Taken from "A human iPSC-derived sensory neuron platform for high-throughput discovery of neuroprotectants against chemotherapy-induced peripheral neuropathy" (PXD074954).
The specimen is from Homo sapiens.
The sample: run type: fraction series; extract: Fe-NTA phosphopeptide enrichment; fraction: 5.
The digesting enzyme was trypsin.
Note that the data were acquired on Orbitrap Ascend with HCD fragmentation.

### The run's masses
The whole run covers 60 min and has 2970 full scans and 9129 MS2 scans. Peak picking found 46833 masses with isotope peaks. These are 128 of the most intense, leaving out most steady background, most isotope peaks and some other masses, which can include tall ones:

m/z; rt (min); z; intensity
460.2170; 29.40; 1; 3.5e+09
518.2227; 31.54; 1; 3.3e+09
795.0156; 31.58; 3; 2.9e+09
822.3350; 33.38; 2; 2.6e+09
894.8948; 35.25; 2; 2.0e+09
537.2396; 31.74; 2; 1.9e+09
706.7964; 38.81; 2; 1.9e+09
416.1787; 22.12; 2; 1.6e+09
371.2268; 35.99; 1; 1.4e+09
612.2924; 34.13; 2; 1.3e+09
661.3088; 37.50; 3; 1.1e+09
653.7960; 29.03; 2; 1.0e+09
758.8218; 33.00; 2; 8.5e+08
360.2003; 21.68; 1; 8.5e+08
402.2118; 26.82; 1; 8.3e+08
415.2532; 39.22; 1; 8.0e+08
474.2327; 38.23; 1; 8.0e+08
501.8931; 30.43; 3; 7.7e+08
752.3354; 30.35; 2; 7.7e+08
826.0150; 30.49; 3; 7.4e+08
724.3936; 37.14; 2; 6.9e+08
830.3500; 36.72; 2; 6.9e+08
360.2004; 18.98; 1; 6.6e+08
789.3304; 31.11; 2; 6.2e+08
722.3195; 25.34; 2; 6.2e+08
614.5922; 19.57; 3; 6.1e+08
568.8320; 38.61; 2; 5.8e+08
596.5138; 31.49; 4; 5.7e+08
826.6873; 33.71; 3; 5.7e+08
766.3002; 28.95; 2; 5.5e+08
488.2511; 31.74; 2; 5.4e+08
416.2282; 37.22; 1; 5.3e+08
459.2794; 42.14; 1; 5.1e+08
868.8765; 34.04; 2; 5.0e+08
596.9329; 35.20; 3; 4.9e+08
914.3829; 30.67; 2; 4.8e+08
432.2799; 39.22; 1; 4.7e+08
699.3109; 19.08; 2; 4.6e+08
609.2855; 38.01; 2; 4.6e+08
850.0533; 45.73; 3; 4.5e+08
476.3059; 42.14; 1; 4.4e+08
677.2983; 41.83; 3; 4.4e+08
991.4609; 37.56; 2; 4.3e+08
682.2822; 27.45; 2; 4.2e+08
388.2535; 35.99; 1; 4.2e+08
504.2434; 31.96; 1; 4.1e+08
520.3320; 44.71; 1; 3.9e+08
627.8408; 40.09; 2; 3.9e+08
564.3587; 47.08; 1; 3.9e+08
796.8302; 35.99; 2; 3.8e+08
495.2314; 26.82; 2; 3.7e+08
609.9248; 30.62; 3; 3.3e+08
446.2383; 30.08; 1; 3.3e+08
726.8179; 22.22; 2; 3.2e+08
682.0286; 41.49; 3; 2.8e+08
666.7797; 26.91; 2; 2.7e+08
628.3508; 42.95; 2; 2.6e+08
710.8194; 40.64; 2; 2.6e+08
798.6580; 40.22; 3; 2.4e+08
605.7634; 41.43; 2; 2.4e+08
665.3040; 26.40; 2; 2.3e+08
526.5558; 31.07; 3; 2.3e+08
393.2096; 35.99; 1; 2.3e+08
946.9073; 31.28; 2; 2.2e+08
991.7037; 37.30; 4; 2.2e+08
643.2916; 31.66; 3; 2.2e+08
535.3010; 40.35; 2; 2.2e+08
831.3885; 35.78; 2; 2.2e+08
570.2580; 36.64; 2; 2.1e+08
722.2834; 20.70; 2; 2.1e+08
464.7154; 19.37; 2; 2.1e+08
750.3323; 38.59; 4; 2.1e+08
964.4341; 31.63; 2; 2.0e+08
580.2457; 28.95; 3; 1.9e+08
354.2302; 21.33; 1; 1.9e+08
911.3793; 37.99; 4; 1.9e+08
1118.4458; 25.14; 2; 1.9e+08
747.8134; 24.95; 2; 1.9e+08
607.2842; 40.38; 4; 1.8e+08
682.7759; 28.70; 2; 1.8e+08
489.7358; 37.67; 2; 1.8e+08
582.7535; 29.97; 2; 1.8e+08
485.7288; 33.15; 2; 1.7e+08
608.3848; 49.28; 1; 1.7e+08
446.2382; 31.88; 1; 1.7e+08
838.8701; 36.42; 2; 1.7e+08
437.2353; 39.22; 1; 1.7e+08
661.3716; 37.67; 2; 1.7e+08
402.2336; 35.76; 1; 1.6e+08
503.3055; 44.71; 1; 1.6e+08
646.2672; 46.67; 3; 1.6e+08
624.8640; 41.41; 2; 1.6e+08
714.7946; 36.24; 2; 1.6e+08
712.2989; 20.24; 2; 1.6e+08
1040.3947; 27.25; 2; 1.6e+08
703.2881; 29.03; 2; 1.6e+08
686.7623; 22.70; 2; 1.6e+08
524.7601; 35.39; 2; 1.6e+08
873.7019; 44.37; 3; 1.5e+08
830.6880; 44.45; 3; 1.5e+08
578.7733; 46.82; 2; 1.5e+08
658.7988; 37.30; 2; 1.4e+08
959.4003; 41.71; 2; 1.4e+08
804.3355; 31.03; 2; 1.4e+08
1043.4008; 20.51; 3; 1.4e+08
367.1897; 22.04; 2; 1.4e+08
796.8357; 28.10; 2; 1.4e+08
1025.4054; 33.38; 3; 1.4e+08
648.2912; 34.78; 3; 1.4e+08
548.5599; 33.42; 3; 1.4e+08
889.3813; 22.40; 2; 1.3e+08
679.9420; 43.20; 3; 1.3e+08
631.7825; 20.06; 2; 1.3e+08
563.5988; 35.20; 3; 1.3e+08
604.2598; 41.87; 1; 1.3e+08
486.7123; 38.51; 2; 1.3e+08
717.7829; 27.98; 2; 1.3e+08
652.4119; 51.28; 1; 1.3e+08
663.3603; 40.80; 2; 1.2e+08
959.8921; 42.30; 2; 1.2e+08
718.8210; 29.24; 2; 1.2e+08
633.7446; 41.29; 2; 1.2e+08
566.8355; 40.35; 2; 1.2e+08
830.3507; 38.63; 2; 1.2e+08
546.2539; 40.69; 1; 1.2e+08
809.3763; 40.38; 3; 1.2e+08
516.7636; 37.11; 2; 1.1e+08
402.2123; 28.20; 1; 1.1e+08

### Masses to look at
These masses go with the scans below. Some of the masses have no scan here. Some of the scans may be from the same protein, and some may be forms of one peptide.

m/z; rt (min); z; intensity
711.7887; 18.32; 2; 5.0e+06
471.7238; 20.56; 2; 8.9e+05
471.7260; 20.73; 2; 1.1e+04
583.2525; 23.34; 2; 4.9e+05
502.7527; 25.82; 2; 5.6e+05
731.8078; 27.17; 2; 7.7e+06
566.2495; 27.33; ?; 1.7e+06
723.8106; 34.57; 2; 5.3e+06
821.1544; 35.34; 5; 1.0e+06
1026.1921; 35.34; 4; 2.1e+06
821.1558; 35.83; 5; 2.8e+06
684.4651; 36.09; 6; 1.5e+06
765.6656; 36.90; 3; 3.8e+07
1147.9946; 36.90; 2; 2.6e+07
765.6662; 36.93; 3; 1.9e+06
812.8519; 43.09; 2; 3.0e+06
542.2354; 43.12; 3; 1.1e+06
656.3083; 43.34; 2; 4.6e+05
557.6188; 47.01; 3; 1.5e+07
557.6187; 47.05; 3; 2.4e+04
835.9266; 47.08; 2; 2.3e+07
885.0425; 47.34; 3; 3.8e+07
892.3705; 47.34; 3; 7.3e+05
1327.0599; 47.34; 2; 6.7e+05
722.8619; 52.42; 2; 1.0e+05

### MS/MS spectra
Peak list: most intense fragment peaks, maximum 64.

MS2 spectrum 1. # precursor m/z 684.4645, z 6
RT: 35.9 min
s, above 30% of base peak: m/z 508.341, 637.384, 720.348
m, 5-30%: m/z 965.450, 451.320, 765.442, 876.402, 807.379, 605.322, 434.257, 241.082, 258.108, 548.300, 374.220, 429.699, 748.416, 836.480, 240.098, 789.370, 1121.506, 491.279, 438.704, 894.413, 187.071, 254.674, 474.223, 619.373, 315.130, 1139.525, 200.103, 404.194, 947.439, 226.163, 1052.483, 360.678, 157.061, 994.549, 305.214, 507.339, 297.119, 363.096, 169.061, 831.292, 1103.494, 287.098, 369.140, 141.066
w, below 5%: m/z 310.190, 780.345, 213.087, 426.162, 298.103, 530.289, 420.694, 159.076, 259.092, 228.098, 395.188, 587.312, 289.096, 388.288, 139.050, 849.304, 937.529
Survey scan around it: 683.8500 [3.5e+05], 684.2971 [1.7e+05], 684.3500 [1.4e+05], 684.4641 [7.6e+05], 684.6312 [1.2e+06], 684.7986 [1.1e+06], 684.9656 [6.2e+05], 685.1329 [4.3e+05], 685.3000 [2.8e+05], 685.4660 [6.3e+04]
Matched peaks: 508.341 y2; 637.384 y3; 720.348 b5; 965.450 b8; 451.320 y1; 765.442 y4; 876.402 b7-H2O; 807.379 b6; 605.322 b4; 434.257 b1; 241.082 EE-H2O internal; 258.108 EQ internal; 548.300 b3; 374.220 y4-H2O²⁺; 748.416 y4-NH3; 836.480 y5; 240.098 EQ-H2O internal; 789.370 b6-H2O; 1121.506 b10-H3PO4; 491.279 b2; 894.413 b7; 187.071 GE internal; 254.674 y2²⁺; 619.373 y3-H2O; 315.130 EQG internal; 200.103 AQ internal; 947.439 b8-H2O; 226.163 y1²⁺; 1052.483 b9; 994.549 y7; 305.214 intact tag; 297.119 EQG-H2O internal; 363.096 C[Carbamidomethyl]SD internal; 169.061 GE-H2O internal; 287.098 GGGD internal; 141.066 SA-H2O internal; 310.190 y3-H2O²⁺; 530.289 b3-H2O; 159.076 SA internal; 259.092 EE internal; 587.312 b4-H2O; 289.096 GAC[Carbamidomethyl] internal; 937.529 y6
Candidate: [TMTpro]-EGGGDSSASS[Phospho]PTEEEQEQGEIGAC[Carbamidomethyl]SDEGTAQEGK[TMTpro]
Match probability: 45%
Alternatives: [TMTpro]-EGGGDSSASSPTEEEQEQGEIGAC[Carbamidomethyl]S[Phospho]DEGTAQEGK[TMTpro] (confidence 30%); [TMTpro]-EGGGDSSASSPT[Phospho]EEEQEQGEIGAC[Carbamidomethyl]SDEGTAQEGK[TMTpro] (confidence 20%)
The site of the modification is ambiguous.
From: MARCKS-related protein (MARCKSL1, P49006)

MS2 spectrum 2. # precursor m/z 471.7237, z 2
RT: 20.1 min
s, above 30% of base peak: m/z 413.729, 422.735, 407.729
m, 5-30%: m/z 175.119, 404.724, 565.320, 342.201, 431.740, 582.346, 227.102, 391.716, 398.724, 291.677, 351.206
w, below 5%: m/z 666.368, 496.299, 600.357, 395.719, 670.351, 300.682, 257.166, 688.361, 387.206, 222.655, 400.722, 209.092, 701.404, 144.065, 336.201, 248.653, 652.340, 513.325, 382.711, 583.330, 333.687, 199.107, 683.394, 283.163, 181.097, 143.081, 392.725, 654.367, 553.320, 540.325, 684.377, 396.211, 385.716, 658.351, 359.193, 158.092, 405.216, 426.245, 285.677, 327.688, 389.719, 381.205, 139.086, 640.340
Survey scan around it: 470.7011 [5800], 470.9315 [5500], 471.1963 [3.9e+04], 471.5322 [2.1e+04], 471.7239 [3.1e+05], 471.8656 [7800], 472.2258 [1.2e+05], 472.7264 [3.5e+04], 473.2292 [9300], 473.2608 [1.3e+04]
Matched peaks: 422.735 p-H3PO4²⁺; 175.119 y1; 227.102 b2-H2O; 351.206 y6-H3PO4²⁺; 600.357 y5-H3PO4; 670.351 b6-H3PO4; 300.682 y5-H3PO4²⁺; 257.166 y4-H3PO4²⁺; 701.404 y6-H3PO4; 144.065 b1; 513.325 y4-H3PO4; 158.092 y1-NH3
Candidate: [Acetyl]-TTSS[Phospho]IRR
Match probability: 95%
From: a variant or close relative of Epsin-1 (EPN1, Q9Y6I3)

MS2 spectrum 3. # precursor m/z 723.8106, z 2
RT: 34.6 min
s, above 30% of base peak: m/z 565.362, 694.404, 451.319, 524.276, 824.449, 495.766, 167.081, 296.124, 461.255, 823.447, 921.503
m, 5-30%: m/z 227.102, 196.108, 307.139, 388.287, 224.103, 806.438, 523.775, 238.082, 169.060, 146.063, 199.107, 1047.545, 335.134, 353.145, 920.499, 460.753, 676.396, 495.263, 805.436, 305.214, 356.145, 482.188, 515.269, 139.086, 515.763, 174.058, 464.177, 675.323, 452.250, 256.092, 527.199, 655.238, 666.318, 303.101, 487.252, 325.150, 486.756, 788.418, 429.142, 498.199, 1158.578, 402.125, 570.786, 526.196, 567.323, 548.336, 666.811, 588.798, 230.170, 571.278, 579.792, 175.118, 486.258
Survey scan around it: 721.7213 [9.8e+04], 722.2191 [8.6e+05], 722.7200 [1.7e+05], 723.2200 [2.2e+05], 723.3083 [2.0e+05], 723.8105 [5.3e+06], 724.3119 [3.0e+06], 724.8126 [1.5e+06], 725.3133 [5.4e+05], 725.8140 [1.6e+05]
Matched peaks: 565.362 y2; 694.404 y3; 451.319 y1; 823.447 y4; 523.775 y7-H3PO4²⁺; 146.063 a1; 920.499 y5; 460.753 y5²⁺; 676.396 y3-H2O; 495.263 y6-H3PO4²⁺; 805.436 y4-H2O; 305.214 intact tag; 356.145 PEE internal; 174.058 b1; 655.238 b6-H3PO4; 303.101 b2; 429.142 b4-H3PO4; 526.196 b5-H3PO4; 548.336 y2-NH3
Candidate: [Acetyl]-MEGS[Phospho]PEENK[TMTpro]
Match probability: 99%
From: Isoform 2 of Acetyl-CoA carboxylase 1 (ACACA, Q13085-2)

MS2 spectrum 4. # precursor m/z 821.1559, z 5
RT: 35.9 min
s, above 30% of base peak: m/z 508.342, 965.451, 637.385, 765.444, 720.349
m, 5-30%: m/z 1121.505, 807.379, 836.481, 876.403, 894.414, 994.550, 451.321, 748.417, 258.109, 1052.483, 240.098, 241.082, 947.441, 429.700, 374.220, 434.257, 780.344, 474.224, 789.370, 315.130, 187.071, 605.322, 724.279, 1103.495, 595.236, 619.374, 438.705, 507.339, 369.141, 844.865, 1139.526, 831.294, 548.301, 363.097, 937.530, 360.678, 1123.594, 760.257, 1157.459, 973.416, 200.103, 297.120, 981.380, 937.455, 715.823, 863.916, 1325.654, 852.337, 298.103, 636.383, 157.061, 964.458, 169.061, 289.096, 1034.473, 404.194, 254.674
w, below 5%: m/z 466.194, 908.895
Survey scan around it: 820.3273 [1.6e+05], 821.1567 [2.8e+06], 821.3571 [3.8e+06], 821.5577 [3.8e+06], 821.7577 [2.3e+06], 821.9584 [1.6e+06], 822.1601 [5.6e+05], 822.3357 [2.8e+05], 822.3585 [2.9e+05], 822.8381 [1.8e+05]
Matched peaks: 508.342 y2; 965.451 b8; 637.385 y3; 765.444 y4; 720.349 b5; 1121.505 b10-H3PO4; 807.379 b6; 836.481 y5; 876.403 b7-H2O; 894.414 b7; 994.550 y7; 451.321 y1; 748.417 y4-NH3; 258.109 EQ internal; 1052.483 b9; 240.098 EQ-H2O internal; 947.441 b8-H2O; 374.220 y4-H2O²⁺; 434.257 b1; 789.370 b6-H2O; 315.130 EQG internal; 187.071 GE internal; 605.322 b4; 619.374 y3-H2O; 548.301 b3; 363.097 C[Carbamidomethyl]SD internal; 937.530 y6; 1123.594 y8; 200.103 AQ internal; 297.120 EQG-H2O internal; 937.455 a8; 863.916 y14²⁺; 1325.654 y10; 169.061 GE-H2O internal; 289.096 GAC[Carbamidomethyl] internal; 1034.473 b9-H2O; 254.674 y2²⁺
Candidate: [TMTpro]-EGGGDSSASS[Phospho]PTEEEQEQGEIGAC[Carbamidomethyl]SDEGTAQEGK[TMTpro]
Match probability: 55%
Alternatives: [TMTpro]-EGGGDSSASSPT[Phospho]EEEQEQGEIGAC[Carbamidomethyl]SDEGTAQEGK[TMTpro] (confidence 40%)
The site of the modification is ambiguous.
From: MARCKS-related protein (MARCKSL1, P49006)

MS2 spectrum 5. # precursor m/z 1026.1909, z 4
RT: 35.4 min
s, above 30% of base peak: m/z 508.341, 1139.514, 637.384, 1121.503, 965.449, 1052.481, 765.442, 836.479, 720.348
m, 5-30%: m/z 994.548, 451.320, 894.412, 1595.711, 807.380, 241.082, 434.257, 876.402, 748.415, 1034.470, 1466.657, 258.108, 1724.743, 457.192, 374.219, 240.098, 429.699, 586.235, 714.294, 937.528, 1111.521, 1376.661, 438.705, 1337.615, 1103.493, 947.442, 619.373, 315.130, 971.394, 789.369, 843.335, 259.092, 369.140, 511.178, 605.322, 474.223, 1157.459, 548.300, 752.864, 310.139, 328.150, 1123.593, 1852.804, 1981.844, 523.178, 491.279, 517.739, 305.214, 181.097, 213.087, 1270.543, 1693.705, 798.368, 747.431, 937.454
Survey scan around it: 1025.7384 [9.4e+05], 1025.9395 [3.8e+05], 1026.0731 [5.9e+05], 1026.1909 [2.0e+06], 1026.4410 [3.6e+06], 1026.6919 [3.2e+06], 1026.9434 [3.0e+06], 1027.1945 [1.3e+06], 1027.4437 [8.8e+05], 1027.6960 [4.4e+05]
Matched peaks: 508.341 y2; 1139.514 b10; 637.384 y3; 1121.503 b10-H2O; 965.449 b8; 1052.481 b9; 765.442 y4; 836.479 y5; 720.348 b5; 994.548 y7; 451.320 y1; 894.412 b7; 1595.711 b14; 807.380 b6; 241.082 EE-H2O internal; 434.257 b1; 876.402 b7-H2O; 748.415 y4-NH3; 1034.470 b9-H2O; 1466.657 b13; 258.108 EQ internal; 1724.743 b15; 457.192 PTEE internal; 374.219 y4-H2O²⁺; 240.098 EQ-H2O internal; 586.235 PTEEE internal; 714.294 PTEEEQ internal; 937.528 y6; 1111.521 a10; 1337.615 b12; 947.442 b8-H2O; 619.373 y3-H2O; 315.130 EQG internal; 789.369 b6-H2O; 259.092 EE internal; 605.322 b4; 548.300 b3; 310.139 PTE-H2O internal; 328.150 PTE internal; 1123.593 y8; 1852.804 b16; 1981.844 b17; 491.279 b2; 305.214 intact tag; 1693.705 y13; 798.368 y13-H3PO4²⁺; 747.431 y4-H2O; 937.454 a8
Candidate: [TMTpro]-EGGGDSSASSPTEEEQEQGEIGAC[Carbamidomethyl]S[Phospho]DEGTAQEGK[TMTpro]
Match probability: 99%
From: MARCKS-related protein (MARCKSL1, P49006)

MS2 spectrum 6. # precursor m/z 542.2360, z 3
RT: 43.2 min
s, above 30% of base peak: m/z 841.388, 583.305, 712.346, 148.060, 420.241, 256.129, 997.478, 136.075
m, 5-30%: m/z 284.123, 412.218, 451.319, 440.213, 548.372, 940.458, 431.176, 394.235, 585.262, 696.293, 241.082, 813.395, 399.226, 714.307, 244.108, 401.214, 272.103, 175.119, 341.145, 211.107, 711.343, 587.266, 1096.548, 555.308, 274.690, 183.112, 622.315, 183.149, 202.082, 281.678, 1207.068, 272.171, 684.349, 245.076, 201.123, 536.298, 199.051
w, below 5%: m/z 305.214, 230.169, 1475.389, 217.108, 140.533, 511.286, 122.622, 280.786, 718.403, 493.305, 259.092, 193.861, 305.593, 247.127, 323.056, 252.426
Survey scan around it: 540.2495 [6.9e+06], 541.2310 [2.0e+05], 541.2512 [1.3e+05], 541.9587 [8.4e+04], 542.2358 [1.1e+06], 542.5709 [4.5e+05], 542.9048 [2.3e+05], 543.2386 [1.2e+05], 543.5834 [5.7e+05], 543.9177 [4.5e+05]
Matched peaks: 841.388 b4; 583.305 b2; 712.346 b3; 148.060 y1; 420.241 b1; 997.478 b6; 136.075 Y immonium; 940.458 b5; 431.176 y4-H3PO4; 241.082 EE-H2O internal; 813.395 a4; 587.266 y6-H3PO4; 1096.548 b7; 555.308 a2; 684.349 a3; 305.214 intact tag; 259.092 EE internal; 247.127 y2
Candidate: [TMTpro]-DYEEVGVDS[Phospho]VE
Match probability: 99%
From: Tubulin alpha-1A chain (TUBA1A, Q71U36) (or a close relative)

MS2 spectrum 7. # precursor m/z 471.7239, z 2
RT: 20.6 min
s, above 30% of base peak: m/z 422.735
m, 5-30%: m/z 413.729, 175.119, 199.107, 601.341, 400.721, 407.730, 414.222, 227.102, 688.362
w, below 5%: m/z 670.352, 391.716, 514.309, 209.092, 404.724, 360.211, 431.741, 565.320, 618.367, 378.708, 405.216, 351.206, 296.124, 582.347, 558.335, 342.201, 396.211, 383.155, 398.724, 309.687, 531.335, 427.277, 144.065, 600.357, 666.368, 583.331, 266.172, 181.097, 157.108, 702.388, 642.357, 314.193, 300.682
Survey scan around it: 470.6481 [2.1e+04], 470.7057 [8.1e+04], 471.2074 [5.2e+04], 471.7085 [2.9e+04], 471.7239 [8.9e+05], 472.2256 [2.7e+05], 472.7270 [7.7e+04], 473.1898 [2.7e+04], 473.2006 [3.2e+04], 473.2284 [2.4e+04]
Matched peaks: 422.735 p-H3PO4²⁺; 175.119 y1; 601.341 y5-NH3; 227.102 b2-H3PO4; 670.352 b6-H3PO4; 514.309 y4-NH3; 360.211 y6²⁺; 618.367 y5; 351.206 y6-H2O²⁺; 309.687 y5²⁺; 531.335 y4; 427.277 y3-NH3; 600.357 y5-H2O; 266.172 y4²⁺; 157.108 y1-H2O; 702.388 y6-NH3; 314.193 y2-NH3; 300.682 y5-H2O²⁺
Candidate: [Acetyl]-T[Phospho]TSSIRR
Match probability: 60%
Alternatives: [Acetyl]-TT[Phospho]SSIRR (confidence 35%)
The site of the modification is ambiguous.
From: a variant or close relative of Epsin-1 (EPN1, Q9Y6I3)

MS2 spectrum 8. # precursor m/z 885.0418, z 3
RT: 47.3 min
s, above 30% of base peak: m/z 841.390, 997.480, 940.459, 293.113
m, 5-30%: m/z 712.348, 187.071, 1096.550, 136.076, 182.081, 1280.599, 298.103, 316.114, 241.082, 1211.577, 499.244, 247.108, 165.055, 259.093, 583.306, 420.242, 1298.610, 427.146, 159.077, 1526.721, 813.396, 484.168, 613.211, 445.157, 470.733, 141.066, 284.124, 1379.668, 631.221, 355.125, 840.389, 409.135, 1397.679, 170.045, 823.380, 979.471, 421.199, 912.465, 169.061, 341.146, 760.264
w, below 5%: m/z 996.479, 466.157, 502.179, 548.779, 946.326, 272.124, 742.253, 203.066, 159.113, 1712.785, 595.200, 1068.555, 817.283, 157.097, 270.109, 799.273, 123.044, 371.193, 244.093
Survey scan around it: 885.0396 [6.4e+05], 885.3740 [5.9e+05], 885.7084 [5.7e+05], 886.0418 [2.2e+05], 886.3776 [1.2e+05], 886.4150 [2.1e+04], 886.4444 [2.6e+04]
Compared with scan 6, the neutral mass is about 1028.42 Da heavier. Recurring here: scan 6's b1, b2, b3, b4, b5, b6 and b7.
Matched peaks: 841.390 b4; 997.480 b6; 940.459 b5; 293.113 y2-H2O; 712.348 b3; 187.071 EG internal; 1096.550 b7; 136.076 Y immonium; 182.081 y1; 1280.599 b9-H2O; 298.103 EGE-H2O internal; 316.114 EGE internal; 241.082 EE-H2O internal; 1211.577 b8; 259.093 EE internal; 583.306 b2; 420.242 b1; 1298.610 b9; 159.077 EG-CO internal; 1526.721 b11; 813.396 a4; 445.157 EGEE internal; 1379.668 b10-H2O; 1397.679 b10; 823.380 b4-H2O; 979.471 b6-H2O; 912.465 a5; 169.061 EG-H2O internal; 272.124 GVD internal; 203.066 DS internal; 1712.785 b13; 1068.555 a7; 157.097 VG internal; 371.193 VGVD internal; 244.093 GEG internal
Candidate: [TMTpro]-DYEEVGVDSVEGEGEEEGEEY
Match probability: 99%
From: Tubulin alpha-1A chain (TUBA1A, Q71U36) (or a close relative)

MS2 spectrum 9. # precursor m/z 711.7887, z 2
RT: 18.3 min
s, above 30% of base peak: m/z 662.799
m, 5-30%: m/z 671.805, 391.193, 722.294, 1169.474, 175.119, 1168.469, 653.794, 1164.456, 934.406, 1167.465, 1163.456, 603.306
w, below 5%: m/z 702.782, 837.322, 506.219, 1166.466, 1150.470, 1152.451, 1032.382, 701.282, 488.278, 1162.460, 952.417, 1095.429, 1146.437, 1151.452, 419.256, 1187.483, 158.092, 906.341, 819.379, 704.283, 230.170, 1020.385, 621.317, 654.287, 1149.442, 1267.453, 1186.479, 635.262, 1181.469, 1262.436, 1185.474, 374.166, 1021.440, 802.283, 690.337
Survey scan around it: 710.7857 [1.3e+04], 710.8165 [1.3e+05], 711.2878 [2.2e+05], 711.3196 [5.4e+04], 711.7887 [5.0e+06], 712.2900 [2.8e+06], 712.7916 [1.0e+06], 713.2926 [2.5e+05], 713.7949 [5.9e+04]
Matched peaks: 662.799 p-H3PO4²⁺; 391.193 y3; 722.294 y6; 175.119 y1; 934.406 b6-H3PO4; 603.306 b3-H3PO4; 702.782 p-H2O²⁺; 837.322 y7; 506.219 y4; 1150.470 b8-H3PO4; 1032.382 b6; 701.282 b3; 488.278 b2-H3PO4; 419.256 b1; 158.092 y1-NH3; 906.341 y8-H3PO4; 819.379 b5-H3PO4; 704.283 y6-H2O; 635.262 y5; 374.166 y3-NH3; 1021.440 b7-H3PO4; 690.337 b4-H3PO4
Candidate: [TMTpro]-NS[Phospho]DSEDSER
Match probability: 99%
From: N-myc proto-oncogene protein (MYCN, P04198)

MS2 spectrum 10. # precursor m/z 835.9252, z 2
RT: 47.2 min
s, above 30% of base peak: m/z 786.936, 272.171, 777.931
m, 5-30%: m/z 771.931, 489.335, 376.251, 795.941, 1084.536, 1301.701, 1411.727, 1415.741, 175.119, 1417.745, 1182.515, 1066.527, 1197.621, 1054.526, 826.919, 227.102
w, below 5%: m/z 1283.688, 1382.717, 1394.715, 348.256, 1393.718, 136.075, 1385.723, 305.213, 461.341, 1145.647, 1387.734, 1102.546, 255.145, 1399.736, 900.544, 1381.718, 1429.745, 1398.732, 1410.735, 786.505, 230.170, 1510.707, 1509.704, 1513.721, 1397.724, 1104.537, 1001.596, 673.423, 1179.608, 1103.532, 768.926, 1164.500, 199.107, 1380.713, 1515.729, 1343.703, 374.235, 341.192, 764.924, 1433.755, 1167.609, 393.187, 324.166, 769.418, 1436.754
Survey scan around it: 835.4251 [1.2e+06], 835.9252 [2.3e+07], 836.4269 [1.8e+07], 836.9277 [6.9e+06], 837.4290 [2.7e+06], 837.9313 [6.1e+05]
Matched peaks: 786.936 p-H3PO4²⁺; 272.171 y2; 489.335 b2; 376.251 b1; 1084.536 y11-H3PO4; 1301.701 b11-H3PO4; 175.119 y1; 1182.515 y11; 1197.621 y12-H3PO4; 826.919 p-H2O²⁺; 348.256 a1; 305.213 intact tag; 461.341 a2; 1145.647 b9; 255.145 y2-NH3; 900.544 b6; 786.505 b5; 1001.596 b7; 673.423 b4; 1164.500 y11-H2O; 341.192 y3-H3PO4
Candidate: [TMTpro]-ALPSLNTGSSS[Phospho]PR
Match probability: 98%
From: TRAF-type zinc finger domain-containing protein 1 (TRAFD1, O14545)

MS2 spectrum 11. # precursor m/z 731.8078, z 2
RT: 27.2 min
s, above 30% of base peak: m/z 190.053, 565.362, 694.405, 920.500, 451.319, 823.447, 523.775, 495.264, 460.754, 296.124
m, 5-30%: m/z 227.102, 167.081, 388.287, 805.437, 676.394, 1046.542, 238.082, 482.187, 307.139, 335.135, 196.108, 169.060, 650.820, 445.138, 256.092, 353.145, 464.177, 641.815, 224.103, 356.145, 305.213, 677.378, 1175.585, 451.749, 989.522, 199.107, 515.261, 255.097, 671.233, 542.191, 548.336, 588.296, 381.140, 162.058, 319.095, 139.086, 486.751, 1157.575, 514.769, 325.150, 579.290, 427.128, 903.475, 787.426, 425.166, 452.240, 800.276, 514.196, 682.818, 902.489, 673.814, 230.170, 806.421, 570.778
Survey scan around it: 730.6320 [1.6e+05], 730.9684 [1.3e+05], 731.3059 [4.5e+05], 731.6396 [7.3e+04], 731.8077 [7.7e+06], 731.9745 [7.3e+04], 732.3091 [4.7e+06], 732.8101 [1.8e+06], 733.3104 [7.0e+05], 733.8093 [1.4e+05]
Compared with scan 3, the neutral mass is about 15.99 Da heavier. The peaks in common include scan 3's y1, y2, y3, y4, y5 and y5²⁺. Moved by the same mass: that scan's b1 to 190.053, b2 to 319.095.
Matched peaks: 190.053 b1; 565.362 y2; 694.405 y3; 920.500 y5; 451.319 y1; 823.447 y4; 523.775 y7-H3PO4²⁺; 495.264 y6-H3PO4²⁺; 460.754 y5²⁺; 227.102 PE internal; 805.437 y4-H2O; 676.394 y3-H2O; 1046.542 y7-H3PO4; 445.138 b4-H3PO4; 356.145 PEE internal; 305.213 intact tag; 677.378 y3-NH3; 1175.585 y8-H3PO4; 451.749 y5-H2O²⁺; 989.522 y6-H3PO4; 199.107 PE-CO internal; 255.097 b2-CH4SO; 671.233 b6-H3PO4; 542.191 b5-H3PO4; 548.336 y2-NH3; 588.296 y8-H3PO4²⁺; 162.058 a1; 319.095 b2; 903.475 y5-NH3; 452.240 y5-NH3²⁺; 800.276 b7-H3PO4; 682.818 p-H3PO4²⁺; 902.489 y5-H2O; 806.421 y4-NH3
Candidate: [Acetyl]-M[Oxidation]EGS[Phospho]PEENK[TMTpro]
Match probability: 99%
From: Isoform 2 of Acetyl-CoA carboxylase 1 (ACACA, Q13085-2)

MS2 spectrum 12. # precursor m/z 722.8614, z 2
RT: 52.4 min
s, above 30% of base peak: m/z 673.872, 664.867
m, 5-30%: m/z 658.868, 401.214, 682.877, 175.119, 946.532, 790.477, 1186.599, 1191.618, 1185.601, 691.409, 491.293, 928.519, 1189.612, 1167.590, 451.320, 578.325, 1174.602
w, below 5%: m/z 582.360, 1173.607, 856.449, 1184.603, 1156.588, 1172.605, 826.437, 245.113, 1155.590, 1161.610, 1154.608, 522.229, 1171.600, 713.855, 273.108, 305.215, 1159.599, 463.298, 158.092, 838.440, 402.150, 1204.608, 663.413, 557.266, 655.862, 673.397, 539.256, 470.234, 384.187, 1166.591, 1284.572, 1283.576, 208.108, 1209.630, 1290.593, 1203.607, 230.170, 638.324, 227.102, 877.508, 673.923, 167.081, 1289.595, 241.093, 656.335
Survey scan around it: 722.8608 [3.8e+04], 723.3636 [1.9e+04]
Matched peaks: 673.872 p-H3PO4²⁺; 401.214 y3; 175.119 y1; 946.532 b6-H3PO4; 790.477 b4; 691.409 b3; 491.293 b1; 578.325 b2; 856.449 y8-H3PO4; 713.855 p-H2O²⁺; 305.215 intact tag; 463.298 a1; 158.092 y1-NH3; 663.413 a3; 557.266 y5-H3PO4; 673.397 b3-H2O; 470.234 y4-H3PO4; 384.187 y3-NH3; 227.102 PE internal; 877.508 b5; 656.335 y6-H3PO4
Candidate: [TMTpro]-WSIVSS[Phospho]PER
Match probability: 99%
From: Tyrosine-protein phosphatase non-receptor type 13 (PTPN13, Q12923)

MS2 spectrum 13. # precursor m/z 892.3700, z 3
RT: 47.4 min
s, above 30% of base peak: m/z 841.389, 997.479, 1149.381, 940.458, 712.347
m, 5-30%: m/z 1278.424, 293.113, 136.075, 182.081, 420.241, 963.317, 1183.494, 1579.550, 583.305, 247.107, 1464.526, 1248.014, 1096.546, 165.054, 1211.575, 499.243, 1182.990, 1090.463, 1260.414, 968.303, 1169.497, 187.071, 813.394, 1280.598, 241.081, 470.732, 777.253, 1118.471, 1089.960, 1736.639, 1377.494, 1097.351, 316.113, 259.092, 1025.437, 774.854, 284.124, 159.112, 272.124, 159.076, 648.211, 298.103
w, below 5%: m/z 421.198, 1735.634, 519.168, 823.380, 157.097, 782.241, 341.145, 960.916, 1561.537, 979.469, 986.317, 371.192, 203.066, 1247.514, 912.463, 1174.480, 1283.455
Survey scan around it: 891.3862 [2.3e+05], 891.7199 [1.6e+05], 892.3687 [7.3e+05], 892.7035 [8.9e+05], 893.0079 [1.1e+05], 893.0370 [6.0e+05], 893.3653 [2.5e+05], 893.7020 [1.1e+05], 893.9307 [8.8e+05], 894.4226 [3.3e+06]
Matched peaks: none
Candidate: unknown

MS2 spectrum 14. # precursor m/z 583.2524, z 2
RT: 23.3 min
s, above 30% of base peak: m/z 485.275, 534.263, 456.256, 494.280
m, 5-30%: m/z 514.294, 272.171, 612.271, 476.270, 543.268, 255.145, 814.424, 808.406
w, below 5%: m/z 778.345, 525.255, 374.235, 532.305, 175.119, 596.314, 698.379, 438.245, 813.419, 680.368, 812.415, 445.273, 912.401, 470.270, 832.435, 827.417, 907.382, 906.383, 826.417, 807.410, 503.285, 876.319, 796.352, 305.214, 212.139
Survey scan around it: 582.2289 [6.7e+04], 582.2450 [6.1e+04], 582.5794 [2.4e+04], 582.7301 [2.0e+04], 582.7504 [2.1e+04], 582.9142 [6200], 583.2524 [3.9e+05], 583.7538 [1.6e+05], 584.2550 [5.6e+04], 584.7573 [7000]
Matched peaks: 534.263 p-H3PO4²⁺; 456.256 y4; 272.171 y2; 612.271 b3-H3PO4; 255.145 y2-NH3; 175.119 y1; 596.314 y6-H3PO4; 438.245 y4-H2O; 445.273 b2-H3PO4; 876.319 b5-H2O; 796.352 b5-H3PO4; 305.214 intact tag
Candidate: [TMTpro]-S[Phospho]AS[Phospho]PSPR
Match probability: 85%
Alternatives: [TMTpro]-S[Phospho]ASPS[Phospho]PR (confidence 10%)
The site of the modification is ambiguous.
From: Serine/arginine repetitive matrix protein 1 (SRRM1, Q8IYB3) (or a close relative)

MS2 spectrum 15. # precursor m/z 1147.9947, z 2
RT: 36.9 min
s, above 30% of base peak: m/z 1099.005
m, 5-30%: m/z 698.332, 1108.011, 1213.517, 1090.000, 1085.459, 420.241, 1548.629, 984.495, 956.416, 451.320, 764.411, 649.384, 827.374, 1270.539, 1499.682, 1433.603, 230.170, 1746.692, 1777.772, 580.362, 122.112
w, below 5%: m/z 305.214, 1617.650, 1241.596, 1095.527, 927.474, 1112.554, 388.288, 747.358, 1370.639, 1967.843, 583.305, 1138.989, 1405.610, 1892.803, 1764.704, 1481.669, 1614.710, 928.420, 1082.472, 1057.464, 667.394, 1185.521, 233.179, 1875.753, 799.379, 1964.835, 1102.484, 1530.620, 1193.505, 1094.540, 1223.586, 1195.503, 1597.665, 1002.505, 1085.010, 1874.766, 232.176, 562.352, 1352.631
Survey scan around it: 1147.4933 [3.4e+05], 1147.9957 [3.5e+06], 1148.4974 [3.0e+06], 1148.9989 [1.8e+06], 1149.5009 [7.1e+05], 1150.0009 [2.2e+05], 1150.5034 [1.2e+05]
Matched peaks: 1099.005 p-H3PO4²⁺; 698.332 b3; 1213.517 b7; 1085.459 b6; 420.241 b1; 1548.629 b10; 984.495 y6-H3PO4; 956.416 b5; 451.320 y1; 764.411 y4-H3PO4; 649.384 y3-H3PO4; 827.374 b4; 1270.539 b8; 1499.682 y10-H3PO4; 1433.603 b9; 1746.692 b12-H3PO4; 1777.772 y12-H3PO4; 580.362 y2; 305.214 intact tag; 1617.650 b11-H3PO4; 1241.596 y8-H3PO4; 927.474 y5-H3PO4; 1112.554 y7-H3PO4; 747.358 y3; 1370.639 y9-H3PO4; 583.305 b2; 1138.989 p-H2O²⁺; 1405.610 a9; 1614.710 y11-H3PO4; 928.420 a5; 1082.472 y6; 1057.464 a6; 1185.521 a7; 1875.753 y12; 799.379 a4; 1530.620 b10-H2O; 1193.505 y7-NH3; 1195.503 b7-H2O; 1597.665 y10; 562.352 y2-H2O
Candidate: [TMTpro]-DYDEEEQGYDS[Phospho]EK[TMTpro]
Match probability: 99%
From: Serine/arginine-rich splicing factor 11 (SRSF11, Q05519)

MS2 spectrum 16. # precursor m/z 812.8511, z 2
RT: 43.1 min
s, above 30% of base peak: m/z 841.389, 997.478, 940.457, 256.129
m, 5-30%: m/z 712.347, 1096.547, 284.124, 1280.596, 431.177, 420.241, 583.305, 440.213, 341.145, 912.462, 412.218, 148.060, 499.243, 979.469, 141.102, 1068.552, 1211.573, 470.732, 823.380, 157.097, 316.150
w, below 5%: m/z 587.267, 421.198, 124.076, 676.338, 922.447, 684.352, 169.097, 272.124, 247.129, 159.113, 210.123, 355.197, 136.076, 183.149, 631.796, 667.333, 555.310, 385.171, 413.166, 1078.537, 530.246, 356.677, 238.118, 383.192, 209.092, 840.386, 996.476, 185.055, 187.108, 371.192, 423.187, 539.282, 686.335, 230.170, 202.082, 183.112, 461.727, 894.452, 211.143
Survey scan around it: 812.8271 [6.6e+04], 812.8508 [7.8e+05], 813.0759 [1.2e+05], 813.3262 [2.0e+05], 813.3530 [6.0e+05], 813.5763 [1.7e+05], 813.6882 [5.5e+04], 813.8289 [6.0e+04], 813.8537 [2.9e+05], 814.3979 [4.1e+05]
The same neutral mass as scan 6, at another charge and at about the same time. Recurring here: that scan's b2, b3, b4, b5, b6, b7, y1 and y2.
Matched peaks: 841.389 b4; 997.478 b6; 940.457 b5; 712.347 b3; 1096.547 b7; 1280.596 b9-H3PO4; 431.177 y4-H3PO4; 420.241 b1; 583.305 b2; 912.462 a5; 148.060 y1; 979.469 b6-H2O; 1068.552 a7; 1211.573 b8; 823.380 b4-H2O; 157.097 VG internal; 316.150 y3-H3PO4; 587.267 y6-H3PO4; 922.447 b5-H2O; 684.352 a3; 272.124 GVD internal; 247.129 y2; 136.076 Y immonium; 555.310 a2; 1078.537 b7-H2O; 530.246 y5-H3PO4; 371.192 VGVD internal; 686.335 y7-H3PO4
Candidate: [TMTpro]-DYEEVGVDS[Phospho]VE
Match probability: 99%
From: Tubulin alpha-1A chain (TUBA1A, Q71U36) (or a close relative)

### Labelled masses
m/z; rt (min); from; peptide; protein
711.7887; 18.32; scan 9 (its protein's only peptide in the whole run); [TMTpro]-NS[Phospho]DSEDSER; MYCN (rests on one peptide)
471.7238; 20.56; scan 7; [Acetyl]-T[Phospho]TSSIRR (site uncertain); a variant or close relative of EPN1
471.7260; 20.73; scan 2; [Acetyl]-TTSS[Phospho]IRR; a variant or close relative of EPN1
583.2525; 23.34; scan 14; [TMTpro]-S[Phospho]AS[Phospho]PSPR (site uncertain); SRRM1 (or a close relative)
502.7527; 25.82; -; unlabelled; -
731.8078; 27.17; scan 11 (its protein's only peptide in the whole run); [Acetyl]-M[Oxidation]EGS[Phospho]PEENK[TMTpro]; ACACA (rests on one peptide)
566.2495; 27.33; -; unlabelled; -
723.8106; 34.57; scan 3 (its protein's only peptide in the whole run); [Acetyl]-MEGS[Phospho]PEENK[TMTpro]; ACACA (rests on one peptide)
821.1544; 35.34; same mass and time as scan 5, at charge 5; [TMTpro]-EGGGDSSASSPTEEEQEQGEIGAC[Carbamidomethyl]S[Phospho]DEGTAQEGK[TMTpro]; MARCKSL1
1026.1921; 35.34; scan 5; [TMTpro]-EGGGDSSASSPTEEEQEQGEIGAC[Carbamidomethyl]S[Phospho]DEGTAQEGK[TMTpro]; MARCKSL1
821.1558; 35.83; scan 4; [TMTpro]-EGGGDSSASS[Phospho]PTEEEQEQGEIGAC[Carbamidomethyl]SDEGTAQEGK[TMTpro] (site uncertain); MARCKSL1
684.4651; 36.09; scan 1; [TMTpro]-EGGGDSSASS[Phospho]PTEEEQEQGEIGAC[Carbamidomethyl]SDEGTAQEGK[TMTpro] (site uncertain); MARCKSL1
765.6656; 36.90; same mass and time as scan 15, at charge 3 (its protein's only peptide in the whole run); [TMTpro]-DYDEEEQGYDS[Phospho]EK[TMTpro]; SRSF11 (rests on one peptide)
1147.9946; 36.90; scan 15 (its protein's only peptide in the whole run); [TMTpro]-DYDEEEQGYDS[Phospho]EK[TMTpro]; SRSF11 (rests on one peptide)
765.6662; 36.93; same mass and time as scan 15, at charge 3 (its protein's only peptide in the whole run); [TMTpro]-DYDEEEQGYDS[Phospho]EK[TMTpro]; SRSF11 (rests on one peptide)
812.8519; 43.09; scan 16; [TMTpro]-DYEEVGVDS[Phospho]VE; TUBA1A (or a close relative)
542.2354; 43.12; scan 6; [TMTpro]-DYEEVGVDS[Phospho]VE; TUBA1A (or a close relative)
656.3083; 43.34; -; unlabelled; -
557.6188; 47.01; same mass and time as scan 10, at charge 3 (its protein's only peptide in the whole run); [TMTpro]-ALPSLNTGSSS[Phospho]PR; TRAFD1 (rests on one peptide)
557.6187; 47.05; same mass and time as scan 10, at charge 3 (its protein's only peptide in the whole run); [TMTpro]-ALPSLNTGSSS[Phospho]PR; TRAFD1 (rests on one peptide)
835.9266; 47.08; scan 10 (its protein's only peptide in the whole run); [TMTpro]-ALPSLNTGSSS[Phospho]PR; TRAFD1 (rests on one peptide)
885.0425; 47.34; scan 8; [TMTpro]-DYEEVGVDSVEGEGEEEGEEY; TUBA1A (or a close relative)
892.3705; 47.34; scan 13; unlabelled; -
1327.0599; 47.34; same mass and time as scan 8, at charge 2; [TMTpro]-DYEEVGVDSVEGEGEEEGEEY; TUBA1A (or a close relative)
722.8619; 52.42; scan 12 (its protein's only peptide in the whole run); [TMTpro]-WSIVSS[Phospho]PER; PTPN13 (rests on one peptide)

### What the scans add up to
- Scans 6, 8 and 16: 2 peptides of Tubulin alpha-1A chain (TUBA1A, Q71U36). These scans cover residues 431-451 of its 451 residues. Each could also come from a close relative.